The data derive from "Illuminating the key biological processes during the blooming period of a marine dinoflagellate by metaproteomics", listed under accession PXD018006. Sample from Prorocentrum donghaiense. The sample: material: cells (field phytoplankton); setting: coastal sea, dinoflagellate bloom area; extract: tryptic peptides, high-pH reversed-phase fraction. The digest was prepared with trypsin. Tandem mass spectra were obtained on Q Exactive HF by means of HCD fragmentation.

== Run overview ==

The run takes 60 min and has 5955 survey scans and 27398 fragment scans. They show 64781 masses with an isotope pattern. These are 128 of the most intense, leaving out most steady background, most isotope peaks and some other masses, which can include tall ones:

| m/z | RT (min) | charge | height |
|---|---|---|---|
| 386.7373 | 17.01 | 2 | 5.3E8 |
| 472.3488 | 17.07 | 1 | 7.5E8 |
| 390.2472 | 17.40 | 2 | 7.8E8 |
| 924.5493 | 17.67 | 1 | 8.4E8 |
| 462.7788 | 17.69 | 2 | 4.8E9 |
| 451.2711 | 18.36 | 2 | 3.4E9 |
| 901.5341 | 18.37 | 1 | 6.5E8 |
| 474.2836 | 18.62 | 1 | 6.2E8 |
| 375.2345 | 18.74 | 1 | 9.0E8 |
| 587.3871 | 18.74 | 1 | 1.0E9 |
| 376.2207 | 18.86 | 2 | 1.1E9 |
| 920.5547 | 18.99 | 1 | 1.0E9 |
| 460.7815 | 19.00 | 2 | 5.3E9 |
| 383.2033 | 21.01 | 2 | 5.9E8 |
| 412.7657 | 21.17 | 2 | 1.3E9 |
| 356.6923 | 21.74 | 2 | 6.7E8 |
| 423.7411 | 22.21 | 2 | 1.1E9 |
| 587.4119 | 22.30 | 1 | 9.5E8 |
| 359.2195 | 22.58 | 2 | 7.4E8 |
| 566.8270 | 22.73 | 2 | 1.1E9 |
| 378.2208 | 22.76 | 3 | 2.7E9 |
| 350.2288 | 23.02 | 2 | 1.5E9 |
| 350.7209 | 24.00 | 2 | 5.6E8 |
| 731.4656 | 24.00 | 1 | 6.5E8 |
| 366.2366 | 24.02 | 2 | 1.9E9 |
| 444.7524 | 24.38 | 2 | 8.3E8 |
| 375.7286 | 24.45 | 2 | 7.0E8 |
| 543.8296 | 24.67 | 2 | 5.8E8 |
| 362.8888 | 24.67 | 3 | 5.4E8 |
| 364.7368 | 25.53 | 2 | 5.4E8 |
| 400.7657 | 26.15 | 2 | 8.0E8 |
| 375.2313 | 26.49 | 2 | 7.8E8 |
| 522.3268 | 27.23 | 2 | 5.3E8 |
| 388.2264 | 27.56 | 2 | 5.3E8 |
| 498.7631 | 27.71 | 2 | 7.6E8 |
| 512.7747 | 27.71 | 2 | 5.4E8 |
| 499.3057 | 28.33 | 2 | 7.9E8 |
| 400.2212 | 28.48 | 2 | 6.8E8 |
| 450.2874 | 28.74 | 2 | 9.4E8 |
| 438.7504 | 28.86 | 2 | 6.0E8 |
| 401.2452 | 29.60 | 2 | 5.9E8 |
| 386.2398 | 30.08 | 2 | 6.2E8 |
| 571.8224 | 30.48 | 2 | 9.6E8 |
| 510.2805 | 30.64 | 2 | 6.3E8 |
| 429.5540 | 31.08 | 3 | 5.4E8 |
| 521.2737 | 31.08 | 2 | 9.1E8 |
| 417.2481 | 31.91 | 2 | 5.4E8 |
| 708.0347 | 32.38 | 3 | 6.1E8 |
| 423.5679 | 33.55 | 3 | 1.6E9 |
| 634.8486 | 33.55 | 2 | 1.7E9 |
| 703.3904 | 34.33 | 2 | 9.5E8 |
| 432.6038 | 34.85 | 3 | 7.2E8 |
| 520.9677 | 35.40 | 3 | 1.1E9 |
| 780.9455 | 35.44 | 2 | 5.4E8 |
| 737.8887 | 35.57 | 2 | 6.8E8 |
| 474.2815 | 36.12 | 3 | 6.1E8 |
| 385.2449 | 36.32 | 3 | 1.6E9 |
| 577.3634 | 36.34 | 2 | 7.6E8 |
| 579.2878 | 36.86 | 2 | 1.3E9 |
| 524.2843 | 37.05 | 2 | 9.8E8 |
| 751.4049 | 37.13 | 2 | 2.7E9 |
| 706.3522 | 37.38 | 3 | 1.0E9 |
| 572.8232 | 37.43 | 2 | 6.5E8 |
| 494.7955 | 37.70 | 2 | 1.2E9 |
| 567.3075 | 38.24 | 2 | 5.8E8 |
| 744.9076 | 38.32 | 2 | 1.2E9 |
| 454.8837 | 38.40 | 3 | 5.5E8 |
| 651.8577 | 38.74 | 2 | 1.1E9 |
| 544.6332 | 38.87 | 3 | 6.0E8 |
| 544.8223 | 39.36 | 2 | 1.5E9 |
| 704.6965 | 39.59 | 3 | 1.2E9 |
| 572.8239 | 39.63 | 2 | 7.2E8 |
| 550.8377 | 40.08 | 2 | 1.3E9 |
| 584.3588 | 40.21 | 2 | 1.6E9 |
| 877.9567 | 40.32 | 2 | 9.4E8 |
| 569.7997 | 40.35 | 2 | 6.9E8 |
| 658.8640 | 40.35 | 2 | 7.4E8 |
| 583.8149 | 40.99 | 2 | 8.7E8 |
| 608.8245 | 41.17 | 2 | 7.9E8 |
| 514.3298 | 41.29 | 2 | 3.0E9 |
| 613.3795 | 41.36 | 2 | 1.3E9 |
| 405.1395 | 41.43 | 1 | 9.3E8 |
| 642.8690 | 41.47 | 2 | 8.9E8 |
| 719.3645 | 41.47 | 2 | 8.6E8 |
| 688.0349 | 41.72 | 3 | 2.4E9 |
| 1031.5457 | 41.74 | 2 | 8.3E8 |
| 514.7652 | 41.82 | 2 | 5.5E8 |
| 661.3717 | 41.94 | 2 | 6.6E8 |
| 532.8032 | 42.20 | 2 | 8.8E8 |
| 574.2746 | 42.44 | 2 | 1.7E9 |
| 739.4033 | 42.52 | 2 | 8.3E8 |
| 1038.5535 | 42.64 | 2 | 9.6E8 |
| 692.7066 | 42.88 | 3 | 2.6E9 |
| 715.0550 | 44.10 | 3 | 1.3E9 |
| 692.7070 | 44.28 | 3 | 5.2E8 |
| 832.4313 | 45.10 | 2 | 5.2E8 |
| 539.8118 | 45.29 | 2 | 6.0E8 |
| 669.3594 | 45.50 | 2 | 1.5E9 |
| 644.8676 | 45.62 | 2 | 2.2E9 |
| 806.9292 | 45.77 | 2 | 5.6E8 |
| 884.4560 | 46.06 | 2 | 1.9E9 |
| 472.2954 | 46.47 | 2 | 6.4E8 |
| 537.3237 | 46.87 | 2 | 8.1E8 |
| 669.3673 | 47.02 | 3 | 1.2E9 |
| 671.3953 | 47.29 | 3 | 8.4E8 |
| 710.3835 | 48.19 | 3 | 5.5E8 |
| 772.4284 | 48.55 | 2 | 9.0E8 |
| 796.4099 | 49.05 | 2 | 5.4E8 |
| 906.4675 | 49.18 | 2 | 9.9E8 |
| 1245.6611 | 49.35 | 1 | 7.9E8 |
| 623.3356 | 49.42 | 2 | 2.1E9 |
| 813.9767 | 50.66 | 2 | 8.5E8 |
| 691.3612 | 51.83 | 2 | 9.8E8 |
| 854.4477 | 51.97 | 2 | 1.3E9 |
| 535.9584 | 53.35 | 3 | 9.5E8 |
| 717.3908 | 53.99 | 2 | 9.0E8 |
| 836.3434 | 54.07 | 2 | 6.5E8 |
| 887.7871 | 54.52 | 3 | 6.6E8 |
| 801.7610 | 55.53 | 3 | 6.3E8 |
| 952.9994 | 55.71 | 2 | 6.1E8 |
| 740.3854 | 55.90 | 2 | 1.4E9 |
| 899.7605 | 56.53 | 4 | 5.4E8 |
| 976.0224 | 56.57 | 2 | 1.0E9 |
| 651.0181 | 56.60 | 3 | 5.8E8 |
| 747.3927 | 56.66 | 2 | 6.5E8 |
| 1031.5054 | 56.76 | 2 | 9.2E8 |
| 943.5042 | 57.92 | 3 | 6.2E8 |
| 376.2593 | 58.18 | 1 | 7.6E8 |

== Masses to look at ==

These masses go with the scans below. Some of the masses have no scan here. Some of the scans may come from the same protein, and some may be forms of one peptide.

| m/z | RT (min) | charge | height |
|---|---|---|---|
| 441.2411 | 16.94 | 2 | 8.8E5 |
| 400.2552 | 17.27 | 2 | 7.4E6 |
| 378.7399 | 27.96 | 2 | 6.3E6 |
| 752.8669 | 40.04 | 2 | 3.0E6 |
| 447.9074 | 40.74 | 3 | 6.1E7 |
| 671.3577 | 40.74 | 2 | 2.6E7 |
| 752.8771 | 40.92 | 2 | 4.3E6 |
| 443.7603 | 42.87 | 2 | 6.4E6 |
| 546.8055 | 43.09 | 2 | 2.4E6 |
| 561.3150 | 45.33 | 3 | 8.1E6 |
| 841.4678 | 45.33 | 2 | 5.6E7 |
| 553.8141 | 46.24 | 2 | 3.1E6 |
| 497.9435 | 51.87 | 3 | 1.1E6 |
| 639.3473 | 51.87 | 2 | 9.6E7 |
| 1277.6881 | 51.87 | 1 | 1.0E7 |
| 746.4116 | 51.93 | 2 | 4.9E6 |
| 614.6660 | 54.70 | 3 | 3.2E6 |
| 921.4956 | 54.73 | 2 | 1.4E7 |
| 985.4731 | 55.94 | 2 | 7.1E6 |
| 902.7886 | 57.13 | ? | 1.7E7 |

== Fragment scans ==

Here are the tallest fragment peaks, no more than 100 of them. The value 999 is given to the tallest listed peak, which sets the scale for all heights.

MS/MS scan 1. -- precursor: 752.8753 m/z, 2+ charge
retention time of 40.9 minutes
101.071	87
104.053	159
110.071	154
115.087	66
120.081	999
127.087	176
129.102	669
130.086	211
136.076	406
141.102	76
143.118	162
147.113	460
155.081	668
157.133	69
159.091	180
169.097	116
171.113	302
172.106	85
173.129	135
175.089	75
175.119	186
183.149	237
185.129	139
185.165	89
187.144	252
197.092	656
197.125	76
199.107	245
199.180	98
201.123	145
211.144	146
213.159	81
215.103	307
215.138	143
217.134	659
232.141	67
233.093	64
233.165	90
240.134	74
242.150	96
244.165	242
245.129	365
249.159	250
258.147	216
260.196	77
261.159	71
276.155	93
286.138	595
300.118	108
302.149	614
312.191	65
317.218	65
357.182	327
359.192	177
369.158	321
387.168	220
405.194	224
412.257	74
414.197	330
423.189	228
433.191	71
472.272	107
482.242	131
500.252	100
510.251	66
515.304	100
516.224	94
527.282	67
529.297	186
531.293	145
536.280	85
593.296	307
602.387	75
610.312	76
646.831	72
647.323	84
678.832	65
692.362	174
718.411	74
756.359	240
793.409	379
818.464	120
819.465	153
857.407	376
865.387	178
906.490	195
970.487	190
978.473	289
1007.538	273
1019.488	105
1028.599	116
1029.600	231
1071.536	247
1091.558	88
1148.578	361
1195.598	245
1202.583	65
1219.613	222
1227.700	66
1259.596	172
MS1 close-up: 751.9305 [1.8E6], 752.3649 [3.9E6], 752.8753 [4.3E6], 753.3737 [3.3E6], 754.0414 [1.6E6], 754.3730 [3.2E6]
Fragment assignments: y1 147.113; y2 276.155; y3 423.189; y4 536.280; y5 593.296; y6 756.359; y7 857.407; y8 970.487; y9 1071.536; y10 1202.583; y11 1259.596; y12^2 678.832; b2 245.129; b3 302.149; b4 433.191; b6 647.323; y1-18 129.102; y1-17 130.086; y2-18 258.147; y3-64 359.192; y4-64 472.272; y5-64 529.297; y6-64 692.362; y7-64 793.409; y8-64 906.490; y9-64 1007.538; y11-64 1195.598; y12-64^2 646.831; b5-18 516.224; a2 217.134; a4 405.194; PGMT internal 387.168; PGMTI internal 500.252; immonium M 104.053; immonium F 120.081; immonium Y 136.076
Rank 1: FPGMTITYGLM[Oxidation]EK with an M+1 precursor
Chance of being right: 0.90
Protein: FAD-dependent oxidoreductase 2 FAD-binding domain-containing protein (PCOR1329_LOCUS382, A0ABN9P9B8, Prorocentrum cordatum)

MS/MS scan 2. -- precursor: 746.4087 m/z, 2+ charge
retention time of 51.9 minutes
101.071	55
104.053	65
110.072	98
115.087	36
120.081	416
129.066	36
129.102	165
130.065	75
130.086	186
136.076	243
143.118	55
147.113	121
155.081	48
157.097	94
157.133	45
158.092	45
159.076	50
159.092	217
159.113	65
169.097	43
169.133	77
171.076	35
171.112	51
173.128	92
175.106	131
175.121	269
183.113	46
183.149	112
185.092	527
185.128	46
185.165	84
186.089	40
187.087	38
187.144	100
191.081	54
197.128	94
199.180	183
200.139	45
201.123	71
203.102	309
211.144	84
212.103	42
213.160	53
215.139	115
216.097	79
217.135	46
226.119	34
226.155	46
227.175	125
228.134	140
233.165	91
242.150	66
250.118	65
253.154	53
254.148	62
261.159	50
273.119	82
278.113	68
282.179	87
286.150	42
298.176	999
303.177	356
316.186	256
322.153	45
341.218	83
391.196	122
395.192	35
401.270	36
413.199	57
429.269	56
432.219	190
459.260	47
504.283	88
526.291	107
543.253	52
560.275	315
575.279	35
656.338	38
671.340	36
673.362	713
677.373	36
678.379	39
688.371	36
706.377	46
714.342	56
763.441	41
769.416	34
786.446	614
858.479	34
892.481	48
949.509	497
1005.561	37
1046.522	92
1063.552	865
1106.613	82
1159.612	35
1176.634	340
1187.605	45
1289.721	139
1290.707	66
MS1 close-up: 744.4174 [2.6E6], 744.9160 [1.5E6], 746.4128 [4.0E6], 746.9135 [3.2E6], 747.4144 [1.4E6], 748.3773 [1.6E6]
Fragment assignments: y1 175.121; y2 303.177; y3 432.219; y4 560.275; y5 673.362; y6 786.446; y7 949.509; y8 1063.552; y9 1176.634; y10 1289.721; b2 203.102; b3 316.186; b4 429.269; b6 706.377; y1-17 158.092; y2-17 286.150; y4-17 543.253; y5-17 656.338; y6-17 769.416; y8-17 1046.522; y9-17 1159.612; b2-18 185.092; b3-18 298.176; b5-17 526.291; b6-18 688.371; a2 175.106; a6 678.379; TL-28 internal 187.144; TL-18 internal 197.128; LL-28 internal 199.180; LN-28 internal 200.139; TL internal 215.139; LL internal 227.175; LN internal 228.134; LQ internal 242.150; NY-28 internal 250.118; NY internal 278.113; LLN internal 341.218; LNY internal 391.196; LLNY internal 504.283; immonium Q 101.071; immonium Y 136.076
Rank 1: TTLLNYILQEQR
Chance of being right: 0.99
Protein: CobW/HypB/UreG nucleotide-binding domain-containing protein (PCOR1329_LOCUS56747, A0ABN9VCF0, Prorocentrum cordatum)

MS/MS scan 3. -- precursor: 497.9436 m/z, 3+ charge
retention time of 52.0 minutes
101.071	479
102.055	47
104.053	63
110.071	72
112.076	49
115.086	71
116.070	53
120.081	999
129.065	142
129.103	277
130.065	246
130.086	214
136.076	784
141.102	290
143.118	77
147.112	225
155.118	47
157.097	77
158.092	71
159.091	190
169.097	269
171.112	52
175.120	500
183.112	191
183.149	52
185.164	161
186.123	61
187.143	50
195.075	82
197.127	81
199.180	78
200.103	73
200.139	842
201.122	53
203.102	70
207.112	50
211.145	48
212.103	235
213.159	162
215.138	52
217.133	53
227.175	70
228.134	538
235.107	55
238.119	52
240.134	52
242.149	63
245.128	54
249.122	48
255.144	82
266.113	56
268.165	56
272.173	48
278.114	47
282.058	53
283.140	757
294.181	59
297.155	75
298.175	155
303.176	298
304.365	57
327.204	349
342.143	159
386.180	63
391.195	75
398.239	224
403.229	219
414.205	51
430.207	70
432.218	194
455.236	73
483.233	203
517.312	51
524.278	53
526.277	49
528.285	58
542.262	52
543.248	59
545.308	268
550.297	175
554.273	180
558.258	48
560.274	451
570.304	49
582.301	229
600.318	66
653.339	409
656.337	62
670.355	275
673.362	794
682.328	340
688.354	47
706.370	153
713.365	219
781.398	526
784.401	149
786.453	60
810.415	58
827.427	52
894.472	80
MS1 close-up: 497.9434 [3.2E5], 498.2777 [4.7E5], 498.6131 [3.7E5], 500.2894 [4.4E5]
Same neutral mass as scan 2, at another charge and at about the same time. The peaks in common include that scan's b2, b6, y1, y2, y3, y4, y5 and y6.
Fragment assignments: y1 175.120; y2 303.176; y3 432.218; y4 560.274; y5 673.362; y6 786.453; b2 203.102; b6 706.370; y1-17 158.092; y3-18 414.205; y4-18 542.262; y4-17 543.248; y5-17 656.337; b3-18 298.175; b5-17 526.277; b6-18 688.354; LNY internal 391.195; immonium Q 101.071; immonium E 102.055; immonium Y 136.076
Rank 1: TTLLNYILQEQR
Chance of being right: 0.99
Protein: CobW/HypB/UreG nucleotide-binding domain-containing protein (PCOR1329_LOCUS56747, A0ABN9VCF0, Prorocentrum cordatum)

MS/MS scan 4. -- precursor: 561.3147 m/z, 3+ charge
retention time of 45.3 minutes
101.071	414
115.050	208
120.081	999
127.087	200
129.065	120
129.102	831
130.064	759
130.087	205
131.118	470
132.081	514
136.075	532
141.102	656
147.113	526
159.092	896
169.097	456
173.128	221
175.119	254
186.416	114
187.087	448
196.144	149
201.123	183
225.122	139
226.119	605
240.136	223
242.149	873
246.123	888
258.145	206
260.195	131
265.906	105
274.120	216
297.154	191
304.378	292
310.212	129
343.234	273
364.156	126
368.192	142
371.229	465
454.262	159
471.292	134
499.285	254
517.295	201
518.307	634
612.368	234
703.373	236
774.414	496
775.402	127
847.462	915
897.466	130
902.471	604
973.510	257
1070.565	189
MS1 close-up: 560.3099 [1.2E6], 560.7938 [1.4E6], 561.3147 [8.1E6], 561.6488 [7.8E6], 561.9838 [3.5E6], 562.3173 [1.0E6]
Fragment assignments: y1 147.113; y2 260.195; y4 517.295; y5 703.373; y6 774.414; y8 902.471; y9 973.510; y10 1070.565; b2 242.149; b5 499.285; b6 612.368; y1-18 129.102; y1-17 130.087; y3-18 371.229; b2-17 225.122; a5 471.292; PAG internal 226.119; ISG internal 258.145; PAGA internal 297.154; PAGAA internal 368.192; immonium Q 101.071; immonium W 159.092
Rank 1: LQISGIPAGAAWQELK
Chance of being right: 0.99
Protein: RRM domain-containing protein (PCOR1329_LOCUS31222, A0ABN9SP09, Prorocentrum cordatum)

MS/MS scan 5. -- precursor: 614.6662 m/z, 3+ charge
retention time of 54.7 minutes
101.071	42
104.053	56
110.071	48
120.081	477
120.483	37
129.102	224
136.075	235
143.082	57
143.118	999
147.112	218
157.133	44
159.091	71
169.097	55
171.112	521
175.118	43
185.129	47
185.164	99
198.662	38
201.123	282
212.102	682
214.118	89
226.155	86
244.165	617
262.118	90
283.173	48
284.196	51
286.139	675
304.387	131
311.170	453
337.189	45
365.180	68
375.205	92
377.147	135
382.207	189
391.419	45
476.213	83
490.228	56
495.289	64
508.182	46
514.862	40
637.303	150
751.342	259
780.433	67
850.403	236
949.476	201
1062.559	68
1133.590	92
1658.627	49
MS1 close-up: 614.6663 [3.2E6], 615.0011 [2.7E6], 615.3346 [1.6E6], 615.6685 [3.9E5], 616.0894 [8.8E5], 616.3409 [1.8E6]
Fragment assignments: y1 147.112; y2 244.165; y3 375.205; y4 490.228; y5 637.303; y6 751.342; y7 850.403; y8 949.476; y9 1062.559; y10 1133.590; b2 171.112; b3 286.139; b8 780.433; y1-18 129.102; y2-18 226.155; a2 143.118; AL-28 internal 157.133; AL internal 185.129; PN internal 212.102; NV internal 214.118; NF internal 262.118; VAL internal 284.196; PNV internal 311.170; NFD internal 377.147; PNVA internal 382.207; VNFD internal 476.213; PNVAL internal 495.289; NFDM internal 508.182; immonium M 104.053; immonium F 120.081
Rank 1: GLDIPNVALVVNFDMPK
Chance of being right: 0.99
Protein: RNA helicase (PCOR1329_LOCUS44222, A0ABN9U1S2, Prorocentrum cordatum)

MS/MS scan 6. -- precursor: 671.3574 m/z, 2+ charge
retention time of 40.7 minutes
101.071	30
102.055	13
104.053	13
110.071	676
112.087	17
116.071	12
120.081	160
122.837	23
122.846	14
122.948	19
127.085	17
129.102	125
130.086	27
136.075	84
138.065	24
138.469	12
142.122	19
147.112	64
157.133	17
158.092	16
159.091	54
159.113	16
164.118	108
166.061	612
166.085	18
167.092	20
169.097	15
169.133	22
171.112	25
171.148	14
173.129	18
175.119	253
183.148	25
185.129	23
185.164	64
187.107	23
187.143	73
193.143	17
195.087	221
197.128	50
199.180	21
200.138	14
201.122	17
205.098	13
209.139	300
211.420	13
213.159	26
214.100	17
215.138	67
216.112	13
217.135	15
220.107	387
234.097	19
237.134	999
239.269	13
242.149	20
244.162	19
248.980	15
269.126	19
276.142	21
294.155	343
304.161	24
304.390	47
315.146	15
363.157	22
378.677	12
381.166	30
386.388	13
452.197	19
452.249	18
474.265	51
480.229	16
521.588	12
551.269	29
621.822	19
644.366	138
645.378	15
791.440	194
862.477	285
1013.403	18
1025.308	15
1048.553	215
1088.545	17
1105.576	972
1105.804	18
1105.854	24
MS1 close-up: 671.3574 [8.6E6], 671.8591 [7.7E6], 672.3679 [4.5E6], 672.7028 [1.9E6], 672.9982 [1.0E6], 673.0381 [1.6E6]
Fragment assignments: y1 175.119; y2 304.161; y4 474.265; y6 644.366; y7 791.440; y8 862.477; y9 1048.553; y10 1105.576; y11^2 621.822; b2 237.134; b3 294.155; b4 480.229; b5 551.269; y1-17 158.092; y10-17 1088.545; b3-18 276.142; a2 209.139; HG-28 internal 167.092; GI internal 171.112; HG internal 195.087; FG internal 205.098; GWA internal 315.146; HGW internal 381.166; immonium E 102.055; immonium H 110.071; immonium R-17 112.087; immonium F 120.081; immonium W 159.091
Rank 1: VHGWAFGIGLER
Chance of being right: 0.99
Protein: FDX-ACB domain-containing protein (PCOR1329_LOCUS48550, A0ABN9ULJ9, Prorocentrum cordatum)

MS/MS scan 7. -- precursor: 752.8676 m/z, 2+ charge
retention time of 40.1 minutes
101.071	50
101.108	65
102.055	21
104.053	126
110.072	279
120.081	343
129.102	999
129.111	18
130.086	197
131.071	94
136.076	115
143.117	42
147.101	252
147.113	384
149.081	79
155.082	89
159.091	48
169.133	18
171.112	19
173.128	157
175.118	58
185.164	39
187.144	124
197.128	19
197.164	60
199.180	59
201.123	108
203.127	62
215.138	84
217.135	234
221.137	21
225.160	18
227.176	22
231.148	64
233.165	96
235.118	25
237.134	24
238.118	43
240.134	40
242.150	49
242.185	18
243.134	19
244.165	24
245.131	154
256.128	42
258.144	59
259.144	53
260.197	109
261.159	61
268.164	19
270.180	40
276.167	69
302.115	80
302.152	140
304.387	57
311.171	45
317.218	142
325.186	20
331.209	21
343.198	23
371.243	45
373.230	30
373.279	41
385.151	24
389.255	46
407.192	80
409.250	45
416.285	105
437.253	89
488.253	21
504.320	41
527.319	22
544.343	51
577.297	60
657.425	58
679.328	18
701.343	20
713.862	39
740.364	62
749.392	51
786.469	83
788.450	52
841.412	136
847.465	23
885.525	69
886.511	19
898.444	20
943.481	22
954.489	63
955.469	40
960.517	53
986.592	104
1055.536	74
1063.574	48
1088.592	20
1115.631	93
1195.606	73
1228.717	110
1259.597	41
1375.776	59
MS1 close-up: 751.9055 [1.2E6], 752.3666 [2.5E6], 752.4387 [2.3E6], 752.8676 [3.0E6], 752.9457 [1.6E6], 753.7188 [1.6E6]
Fragment assignments: y1 147.113; y3 407.192; y5 577.297; y6 740.364; y7 841.412; y8 954.489; y9 1055.536; y11 1259.597; b2 245.131; b3 302.152; y1-18 129.102; y1-17 130.086; y2-18 258.144; y11-64 1195.606; a2 217.135; PGM[Oxidation] internal 302.115; immonium K 101.108; immonium E 102.055; immonium M 104.053; immonium F 120.081; immonium Y 136.076
Rank 1: FPGM[Oxidation]TITYGLMEK with an M+1 precursor
Chance of being right: 0.99
Protein: FAD-dependent oxidoreductase 2 FAD-binding domain-containing protein (PCOR1329_LOCUS382, A0ABN9P9B8, Prorocentrum cordatum)

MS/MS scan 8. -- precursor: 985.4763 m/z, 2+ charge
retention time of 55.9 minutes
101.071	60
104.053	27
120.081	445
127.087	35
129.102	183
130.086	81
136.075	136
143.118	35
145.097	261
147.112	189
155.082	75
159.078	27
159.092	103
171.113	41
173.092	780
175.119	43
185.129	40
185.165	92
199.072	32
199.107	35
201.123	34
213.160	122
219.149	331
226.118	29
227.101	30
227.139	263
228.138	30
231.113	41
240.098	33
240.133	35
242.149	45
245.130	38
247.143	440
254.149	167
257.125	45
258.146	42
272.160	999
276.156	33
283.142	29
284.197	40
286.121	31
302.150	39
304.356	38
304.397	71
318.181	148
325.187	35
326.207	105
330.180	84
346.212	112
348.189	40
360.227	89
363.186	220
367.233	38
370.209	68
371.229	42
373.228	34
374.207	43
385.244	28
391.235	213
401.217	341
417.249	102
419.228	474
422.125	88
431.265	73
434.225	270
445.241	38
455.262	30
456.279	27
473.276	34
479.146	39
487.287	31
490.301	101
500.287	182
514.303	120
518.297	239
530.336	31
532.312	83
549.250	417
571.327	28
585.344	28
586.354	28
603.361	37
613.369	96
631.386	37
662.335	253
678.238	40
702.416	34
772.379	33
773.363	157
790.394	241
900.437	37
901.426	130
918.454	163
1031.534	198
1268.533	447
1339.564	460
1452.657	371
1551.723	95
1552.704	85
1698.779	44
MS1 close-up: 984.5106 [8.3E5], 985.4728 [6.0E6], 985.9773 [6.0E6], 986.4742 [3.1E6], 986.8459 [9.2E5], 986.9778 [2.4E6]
Fragment assignments: no assignments
Rank 1: not identified

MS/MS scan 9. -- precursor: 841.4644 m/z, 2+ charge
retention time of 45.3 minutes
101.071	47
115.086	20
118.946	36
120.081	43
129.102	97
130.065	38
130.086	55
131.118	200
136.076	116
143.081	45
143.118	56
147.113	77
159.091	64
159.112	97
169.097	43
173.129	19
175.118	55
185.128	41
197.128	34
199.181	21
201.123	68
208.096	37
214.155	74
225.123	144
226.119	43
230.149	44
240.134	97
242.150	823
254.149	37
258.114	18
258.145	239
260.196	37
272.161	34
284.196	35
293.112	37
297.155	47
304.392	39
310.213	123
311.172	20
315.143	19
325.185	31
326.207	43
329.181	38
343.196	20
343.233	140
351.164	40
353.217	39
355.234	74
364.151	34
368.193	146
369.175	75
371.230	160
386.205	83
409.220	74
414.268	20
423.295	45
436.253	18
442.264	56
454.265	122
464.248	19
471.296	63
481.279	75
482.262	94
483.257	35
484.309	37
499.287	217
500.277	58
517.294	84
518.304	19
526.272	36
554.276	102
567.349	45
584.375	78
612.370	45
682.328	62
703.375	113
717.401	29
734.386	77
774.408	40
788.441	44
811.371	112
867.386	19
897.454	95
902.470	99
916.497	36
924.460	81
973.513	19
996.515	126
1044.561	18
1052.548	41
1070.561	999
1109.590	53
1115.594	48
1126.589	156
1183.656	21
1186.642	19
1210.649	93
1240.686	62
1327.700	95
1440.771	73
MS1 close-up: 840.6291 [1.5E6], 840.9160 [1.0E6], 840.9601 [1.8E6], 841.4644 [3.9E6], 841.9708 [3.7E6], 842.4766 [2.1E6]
The same neutral mass as scan 4, at another charge and at about the same time. Shared peaks include scan 4's y1, y2, y4, y5, y6, y8, y9 and y10.
Fragment assignments: y1 147.113; y2 260.196; y4 517.294; y5 703.375; y6 774.408; y8 902.470; y9 973.513; y10 1070.561; y11 1183.656; y12 1240.686; y13 1327.700; y14 1440.771; b2 242.150; b3 355.234; b4 442.264; b5 499.287; b6 612.370; y1-18 129.102; y1-17 130.086; y3-18 371.230; y4-17 500.277; y10-18 1052.548; b2-17 225.123; b5-18 481.279; b5-17 482.262; a2 214.155; a4 414.268; a6 584.375; AA-28 internal 115.086; AA internal 143.081; PA internal 169.097; IS-28 internal 173.129; IS internal 201.123; PAG internal 226.119; ISG-18 internal 240.134; ISG internal 258.145; PAGA internal 297.155; QIS-18 internal 311.172; WQ internal 315.143; QIS internal 329.181; PAGAA internal 368.193; QISG internal 386.205; immonium Q 101.071; immonium W 159.091
Rank 1: LQISGIPAGAAWQELK
Chance of being right: 0.99
Protein: RRM domain-containing protein (PCOR1329_LOCUS31222, A0ABN9SP09, Prorocentrum cordatum)

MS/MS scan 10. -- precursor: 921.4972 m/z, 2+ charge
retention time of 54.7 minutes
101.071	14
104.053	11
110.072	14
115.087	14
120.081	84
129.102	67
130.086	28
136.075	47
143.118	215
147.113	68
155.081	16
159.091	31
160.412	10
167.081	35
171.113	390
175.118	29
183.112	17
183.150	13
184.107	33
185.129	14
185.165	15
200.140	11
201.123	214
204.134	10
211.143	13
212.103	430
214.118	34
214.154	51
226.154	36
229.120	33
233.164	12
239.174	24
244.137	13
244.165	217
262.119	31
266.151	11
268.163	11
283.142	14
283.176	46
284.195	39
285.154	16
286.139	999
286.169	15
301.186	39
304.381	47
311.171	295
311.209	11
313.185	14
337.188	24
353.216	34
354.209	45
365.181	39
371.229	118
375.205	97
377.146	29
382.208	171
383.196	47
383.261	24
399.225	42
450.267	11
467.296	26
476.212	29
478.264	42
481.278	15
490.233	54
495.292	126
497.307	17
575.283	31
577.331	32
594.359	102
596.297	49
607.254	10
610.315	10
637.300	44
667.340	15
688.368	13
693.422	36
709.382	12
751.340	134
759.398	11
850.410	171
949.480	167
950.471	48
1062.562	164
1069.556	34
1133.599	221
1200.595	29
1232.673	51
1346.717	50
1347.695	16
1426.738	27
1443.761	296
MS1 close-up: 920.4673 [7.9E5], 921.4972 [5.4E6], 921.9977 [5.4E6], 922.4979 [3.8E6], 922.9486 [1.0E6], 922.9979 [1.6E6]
The same neutral mass as scan 5, at another charge and at about the same time. Shared peaks include scan 5's y3, y4, y5, y6, y7, y8, y9 and y10.
Fragment assignments: y1 147.113; y2 244.165; y3 375.205; y4 490.233; y5 637.300; y6 751.340; y7 850.410; y8 949.480; y9 1062.562; y10 1133.599; y11 1232.673; y12 1346.717; y13 1443.761; b2 171.113; b3 286.139; b4 399.225; b6 610.315; b7 709.382; y1-18 129.102; y1-17 130.086; y2-18 226.154; y13-17 1426.738; b5-18 478.264; a2 143.118; a4 371.229; IP-28 internal 183.150; PN-28 internal 184.107; AL internal 185.129; IP internal 211.143; PN internal 212.103; NV internal 214.118; NF internal 262.119; VAL internal 284.195; NVA internal 285.154; PNV internal 311.171; VVN internal 313.185; NFD internal 377.146; PNVA internal 382.208; VNFD internal 476.212; PNVAL internal 495.292; PNVALV internal 594.359; immonium M 104.053; immonium F 120.081
Rank 1: GLDIPNVALVVNFDMPK
Chance of being right: 0.99
Protein: RNA helicase (PCOR1329_LOCUS44222, A0ABN9U1S2, Prorocentrum cordatum)

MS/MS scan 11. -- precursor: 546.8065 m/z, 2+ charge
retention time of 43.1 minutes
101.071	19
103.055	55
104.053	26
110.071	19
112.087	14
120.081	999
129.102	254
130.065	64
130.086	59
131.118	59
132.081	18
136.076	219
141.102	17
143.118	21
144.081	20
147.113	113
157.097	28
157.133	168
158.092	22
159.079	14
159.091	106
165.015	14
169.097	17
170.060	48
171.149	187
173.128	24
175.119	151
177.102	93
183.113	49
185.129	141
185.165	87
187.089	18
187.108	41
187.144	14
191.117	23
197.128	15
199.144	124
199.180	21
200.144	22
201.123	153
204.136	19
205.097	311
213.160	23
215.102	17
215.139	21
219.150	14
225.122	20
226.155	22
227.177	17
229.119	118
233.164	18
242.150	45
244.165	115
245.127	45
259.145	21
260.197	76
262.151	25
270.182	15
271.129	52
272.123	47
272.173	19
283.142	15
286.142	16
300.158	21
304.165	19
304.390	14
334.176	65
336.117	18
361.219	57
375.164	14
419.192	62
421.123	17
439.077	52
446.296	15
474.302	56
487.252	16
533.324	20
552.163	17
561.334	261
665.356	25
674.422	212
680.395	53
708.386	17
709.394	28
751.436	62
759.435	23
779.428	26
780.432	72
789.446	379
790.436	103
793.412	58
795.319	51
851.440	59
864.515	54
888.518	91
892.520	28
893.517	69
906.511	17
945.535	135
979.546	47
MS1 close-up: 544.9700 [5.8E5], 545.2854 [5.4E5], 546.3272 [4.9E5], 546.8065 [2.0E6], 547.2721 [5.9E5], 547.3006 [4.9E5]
Fragment assignments: y1 175.119; y2 262.151; y3 361.219; y4 474.302; y5 561.334; y6 674.422; y7 789.446; y8 888.518; y9 945.535; b2 205.097; b3 304.165; b4 419.192; y1-17 158.092; y2-17 245.127; b2-18 187.089; a2 177.102; GV-28 internal 129.102; GV internal 157.097; VS-18 internal 169.097; LS-28 internal 173.128; LS-18 internal 183.113; LV-28 internal 185.165; VS internal 187.108; LS internal 201.123; LV internal 213.160; VD internal 215.102; DL internal 229.119; GVD internal 272.123; immonium R-17 112.087; immonium F 120.081
Rank 1: FGVDLSLVSR
Chance of being right: 0.99
Protein: FAD-dependent oxidoreductase 2 FAD-binding domain-containing protein (PCOR1329_LOCUS382, A0ABN9P9B8, Prorocentrum cordatum)

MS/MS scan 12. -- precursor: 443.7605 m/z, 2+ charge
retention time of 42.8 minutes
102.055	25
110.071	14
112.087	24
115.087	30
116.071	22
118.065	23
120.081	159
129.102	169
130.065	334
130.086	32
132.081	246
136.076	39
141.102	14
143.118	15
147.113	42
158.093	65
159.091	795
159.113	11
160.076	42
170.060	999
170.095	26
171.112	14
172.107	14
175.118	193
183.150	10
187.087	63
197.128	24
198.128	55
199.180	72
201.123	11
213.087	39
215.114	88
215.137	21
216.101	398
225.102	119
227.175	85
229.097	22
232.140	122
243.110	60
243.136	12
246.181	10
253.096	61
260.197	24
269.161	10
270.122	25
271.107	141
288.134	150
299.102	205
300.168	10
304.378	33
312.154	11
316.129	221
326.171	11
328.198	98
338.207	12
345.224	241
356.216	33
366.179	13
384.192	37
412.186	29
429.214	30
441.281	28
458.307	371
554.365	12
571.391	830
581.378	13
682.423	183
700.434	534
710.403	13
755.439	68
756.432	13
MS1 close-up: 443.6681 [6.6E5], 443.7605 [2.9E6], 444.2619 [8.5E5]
Fragment assignments: y1 175.118; y2 232.140; y3 345.224; y4 458.307; y5 571.391; y6 700.434; b2 316.129; b3 429.214; y1-17 158.093; y2-17 215.114; y3-17 328.198; y4-17 441.281; y5-17 554.365; y6-18 682.423; a2 288.134; LG-28 internal 143.118; LG internal 171.112; LL-28 internal 199.180; EL-28 internal 215.137; LL internal 227.175; EL internal 243.136; ELL-18 internal 338.207; ELL internal 356.216; immonium E 102.055; immonium R-17 112.087; immonium W 159.091
Rank 1: WELLLGR
Chance of being right: 0.99
Protein: Uncharacterized protein (PCOR1329_LOCUS2873, A0ABN9PPC2, Prorocentrum cordatum)

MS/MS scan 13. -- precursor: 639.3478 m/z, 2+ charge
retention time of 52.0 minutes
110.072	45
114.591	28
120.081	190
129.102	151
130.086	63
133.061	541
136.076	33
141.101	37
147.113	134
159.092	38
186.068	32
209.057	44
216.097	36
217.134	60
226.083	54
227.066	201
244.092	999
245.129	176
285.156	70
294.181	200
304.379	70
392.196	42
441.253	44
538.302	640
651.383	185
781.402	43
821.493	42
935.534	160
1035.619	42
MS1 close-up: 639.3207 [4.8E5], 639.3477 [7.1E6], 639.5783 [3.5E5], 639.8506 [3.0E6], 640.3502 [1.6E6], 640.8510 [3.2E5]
Fragment assignments: y1 147.113; y2 294.181; y3 441.253; y4 538.302; y5 651.383; y7 821.493; y8 935.534; b2 244.092; y1-18 129.102; y1-17 130.086; b2-18 226.083; b2-17 227.066; a2 216.097; PF-28 internal 217.134; PF internal 245.129; NGI internal 285.156; PFF internal 392.196; immonium F 120.081
Rank 1: DQVNGILPFFK
Chance of being right: 0.99
Protein: Adenylate kinase (PCOR1329_LOCUS63371, A0ABN9W286, Prorocentrum cordatum)

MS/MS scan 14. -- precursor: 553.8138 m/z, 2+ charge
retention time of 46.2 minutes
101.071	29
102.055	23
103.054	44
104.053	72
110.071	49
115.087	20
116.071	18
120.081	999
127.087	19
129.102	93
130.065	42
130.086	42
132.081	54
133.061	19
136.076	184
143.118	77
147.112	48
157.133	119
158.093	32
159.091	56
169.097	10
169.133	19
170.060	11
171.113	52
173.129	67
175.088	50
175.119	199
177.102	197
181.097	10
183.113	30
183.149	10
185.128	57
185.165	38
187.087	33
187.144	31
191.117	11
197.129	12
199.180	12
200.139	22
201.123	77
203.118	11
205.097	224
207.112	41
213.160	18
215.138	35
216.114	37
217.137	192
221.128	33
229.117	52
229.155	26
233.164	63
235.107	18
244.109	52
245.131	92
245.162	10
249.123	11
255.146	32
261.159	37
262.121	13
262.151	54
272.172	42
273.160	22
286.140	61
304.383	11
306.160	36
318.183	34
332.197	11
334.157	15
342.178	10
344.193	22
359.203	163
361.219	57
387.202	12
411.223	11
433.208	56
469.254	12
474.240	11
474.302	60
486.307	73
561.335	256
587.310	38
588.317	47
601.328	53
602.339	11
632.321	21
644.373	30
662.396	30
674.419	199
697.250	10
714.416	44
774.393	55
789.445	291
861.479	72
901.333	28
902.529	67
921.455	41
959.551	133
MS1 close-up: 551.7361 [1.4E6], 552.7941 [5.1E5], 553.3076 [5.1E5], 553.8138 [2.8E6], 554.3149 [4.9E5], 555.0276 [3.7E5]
Fragment assignments: no assignments
Rank 1: none found

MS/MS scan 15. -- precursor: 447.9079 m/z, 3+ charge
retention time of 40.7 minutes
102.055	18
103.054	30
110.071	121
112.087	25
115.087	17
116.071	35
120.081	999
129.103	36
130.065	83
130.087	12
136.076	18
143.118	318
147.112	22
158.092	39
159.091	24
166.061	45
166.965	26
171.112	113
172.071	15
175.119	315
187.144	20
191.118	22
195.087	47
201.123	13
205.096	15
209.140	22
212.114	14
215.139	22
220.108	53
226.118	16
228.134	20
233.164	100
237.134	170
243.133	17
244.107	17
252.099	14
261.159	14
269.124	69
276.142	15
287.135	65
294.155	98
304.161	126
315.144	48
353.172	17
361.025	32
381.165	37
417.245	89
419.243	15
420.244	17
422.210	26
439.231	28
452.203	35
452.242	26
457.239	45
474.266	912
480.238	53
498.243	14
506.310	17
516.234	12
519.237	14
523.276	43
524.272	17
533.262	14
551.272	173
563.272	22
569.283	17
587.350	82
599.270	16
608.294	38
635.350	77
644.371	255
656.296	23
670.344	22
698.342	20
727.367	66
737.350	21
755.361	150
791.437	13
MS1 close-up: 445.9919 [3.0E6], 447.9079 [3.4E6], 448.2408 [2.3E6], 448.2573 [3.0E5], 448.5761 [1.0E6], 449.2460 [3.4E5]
Same neutral mass as scan 6, in a different charge state and at about the same time. The peaks in common include that scan's b3, b4, b5, y1, y2, y4, y6 and y7.
Fragment assignments: y1 175.119; y2 304.161; y3 417.245; y4 474.266; y5 587.350; y6 644.371; y7 791.437; b2 237.134; b3 294.155; b4 480.238; b5 551.272; b5^2 276.142; b6 698.342; b7 755.361; y1-17 158.092; y2-17 287.135; y4-17 457.239; b5-18 533.262; b7-18 737.350; a2 209.140; a4 452.242; a5 523.276; a6 670.344; a7 727.367; GI-28 internal 143.118; GI internal 171.112; HG internal 195.087; FG internal 205.096; LE-28 internal 215.139; GIG internal 228.134; LE internal 243.133; GW internal 244.107; GWA internal 315.144; HGW internal 381.165; HGWA internal 452.203; immonium E 102.055; immonium H 110.071; immonium R-17 112.087; immonium F 120.081; immonium W 159.091
Rank 1: VHGWAFGIGLER
Chance of being right: 0.99
Protein: FDX-ACB domain-containing protein (PCOR1329_LOCUS48550, A0ABN9ULJ9, Prorocentrum cordatum)

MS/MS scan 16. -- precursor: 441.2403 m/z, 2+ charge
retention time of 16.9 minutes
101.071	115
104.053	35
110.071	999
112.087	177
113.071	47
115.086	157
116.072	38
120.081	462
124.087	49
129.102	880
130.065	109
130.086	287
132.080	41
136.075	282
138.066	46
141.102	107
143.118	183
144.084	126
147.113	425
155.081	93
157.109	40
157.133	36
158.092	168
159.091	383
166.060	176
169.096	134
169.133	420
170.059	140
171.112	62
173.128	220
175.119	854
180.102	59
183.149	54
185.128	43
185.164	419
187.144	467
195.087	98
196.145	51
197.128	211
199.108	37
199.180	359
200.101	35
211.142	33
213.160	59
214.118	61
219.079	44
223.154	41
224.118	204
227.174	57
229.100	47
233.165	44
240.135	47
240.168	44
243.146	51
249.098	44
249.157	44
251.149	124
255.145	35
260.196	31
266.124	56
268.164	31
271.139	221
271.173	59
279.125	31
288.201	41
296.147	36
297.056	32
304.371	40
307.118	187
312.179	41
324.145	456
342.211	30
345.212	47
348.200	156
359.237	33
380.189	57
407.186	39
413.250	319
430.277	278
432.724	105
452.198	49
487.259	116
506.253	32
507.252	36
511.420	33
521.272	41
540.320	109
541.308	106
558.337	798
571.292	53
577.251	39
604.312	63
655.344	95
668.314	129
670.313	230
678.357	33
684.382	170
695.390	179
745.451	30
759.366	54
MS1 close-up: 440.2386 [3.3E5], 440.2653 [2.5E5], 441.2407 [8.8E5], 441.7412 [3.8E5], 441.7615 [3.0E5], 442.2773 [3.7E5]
Fragment assignments: y1 175.119; y2 288.201; y3 359.237; y4 430.277; y5 558.337; y6 695.390; y6^2 348.200; b2 324.145; b3 452.198; y1-18 157.109; y1-17 158.092; y2-17 271.173; y3-17 342.211; y4-17 413.250; y5-17 541.308; y6-17 678.357; b5-17 577.251; a2 296.147; precursor-17^2 432.724; QAA internal 271.139; immonium Q 101.071; immonium H 110.071; immonium R-17 112.087; immonium W 159.091
Rank 1: WHQAALR
Chance of being right: 0.99
Protein: Prolyl endopeptidase (PCOR1329_LOCUS47731, A0ABN9UFM9, Prorocentrum cordatum)

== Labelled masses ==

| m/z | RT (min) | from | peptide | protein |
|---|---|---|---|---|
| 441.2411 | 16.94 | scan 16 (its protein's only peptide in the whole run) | WHQAALR | Prolyl endopeptidase (A0ABN9UFM9) (rests on one peptide) |
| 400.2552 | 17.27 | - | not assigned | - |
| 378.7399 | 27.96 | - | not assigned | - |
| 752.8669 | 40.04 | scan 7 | FPGM[Oxidation]TITYGLMEK with an M+1 precursor | FAD-dependent oxidoreductase 2 FAD-binding domain-containing protein (A0ABN9P9B8) |
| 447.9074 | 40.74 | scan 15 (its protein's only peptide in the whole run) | VHGWAFGIGLER | FDX-ACB domain-containing protein (A0ABN9ULJ9) (rests on one peptide) |
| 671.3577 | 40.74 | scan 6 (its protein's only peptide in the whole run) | VHGWAFGIGLER | FDX-ACB domain-containing protein (A0ABN9ULJ9) (rests on one peptide) |
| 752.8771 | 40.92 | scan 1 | FPGMTITYGLM[Oxidation]EK with an M+1 precursor | FAD-dependent oxidoreductase 2 FAD-binding domain-containing protein (A0ABN9P9B8) |
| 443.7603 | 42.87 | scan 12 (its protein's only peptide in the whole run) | WELLLGR | Uncharacterized protein (A0ABN9PPC2) (rests on one peptide) |
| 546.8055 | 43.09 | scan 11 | FGVDLSLVSR | FAD-dependent oxidoreductase 2 FAD-binding domain-containing protein (A0ABN9P9B8) |
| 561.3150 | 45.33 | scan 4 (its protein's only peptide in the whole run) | LQISGIPAGAAWQELK | RRM domain-containing protein (A0ABN9SP09) (rests on one peptide) |
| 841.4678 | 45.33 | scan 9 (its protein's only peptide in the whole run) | LQISGIPAGAAWQELK | RRM domain-containing protein (A0ABN9SP09) (rests on one peptide) |
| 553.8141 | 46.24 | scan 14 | not assigned | - |
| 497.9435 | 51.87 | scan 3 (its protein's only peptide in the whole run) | TTLLNYILQEQR | CobW/HypB/UreG nucleotide-binding domain-containing protein (A0ABN9VCF0) (rests on one peptide) |
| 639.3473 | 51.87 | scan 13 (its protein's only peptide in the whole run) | DQVNGILPFFK | Adenylate kinase (A0ABN9W286) (rests on one peptide) |
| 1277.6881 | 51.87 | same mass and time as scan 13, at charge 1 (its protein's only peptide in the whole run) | DQVNGILPFFK | Adenylate kinase (A0ABN9W286) (rests on one peptide) |
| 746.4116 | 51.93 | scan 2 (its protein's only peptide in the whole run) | TTLLNYILQEQR | CobW/HypB/UreG nucleotide-binding domain-containing protein (A0ABN9VCF0) (rests on one peptide) |
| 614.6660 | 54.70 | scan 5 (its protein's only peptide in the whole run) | GLDIPNVALVVNFDMPK | RNA helicase (A0ABN9U1S2) (rests on one peptide) |
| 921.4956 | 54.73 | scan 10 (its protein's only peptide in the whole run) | GLDIPNVALVVNFDMPK | RNA helicase (A0ABN9U1S2) (rests on one peptide) |
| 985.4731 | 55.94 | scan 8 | not assigned | - |
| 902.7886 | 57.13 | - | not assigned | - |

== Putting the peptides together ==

- Scans 1, 7 and 11: 2 peptides of FAD-dependent oxidoreductase 2 FAD-binding domain-containing protein (PCOR1329_LOCUS382, A0ABN9P9B8, Prorocentrum cordatum). These scans cover residues 148-157 and 173-185 of its 550 residues.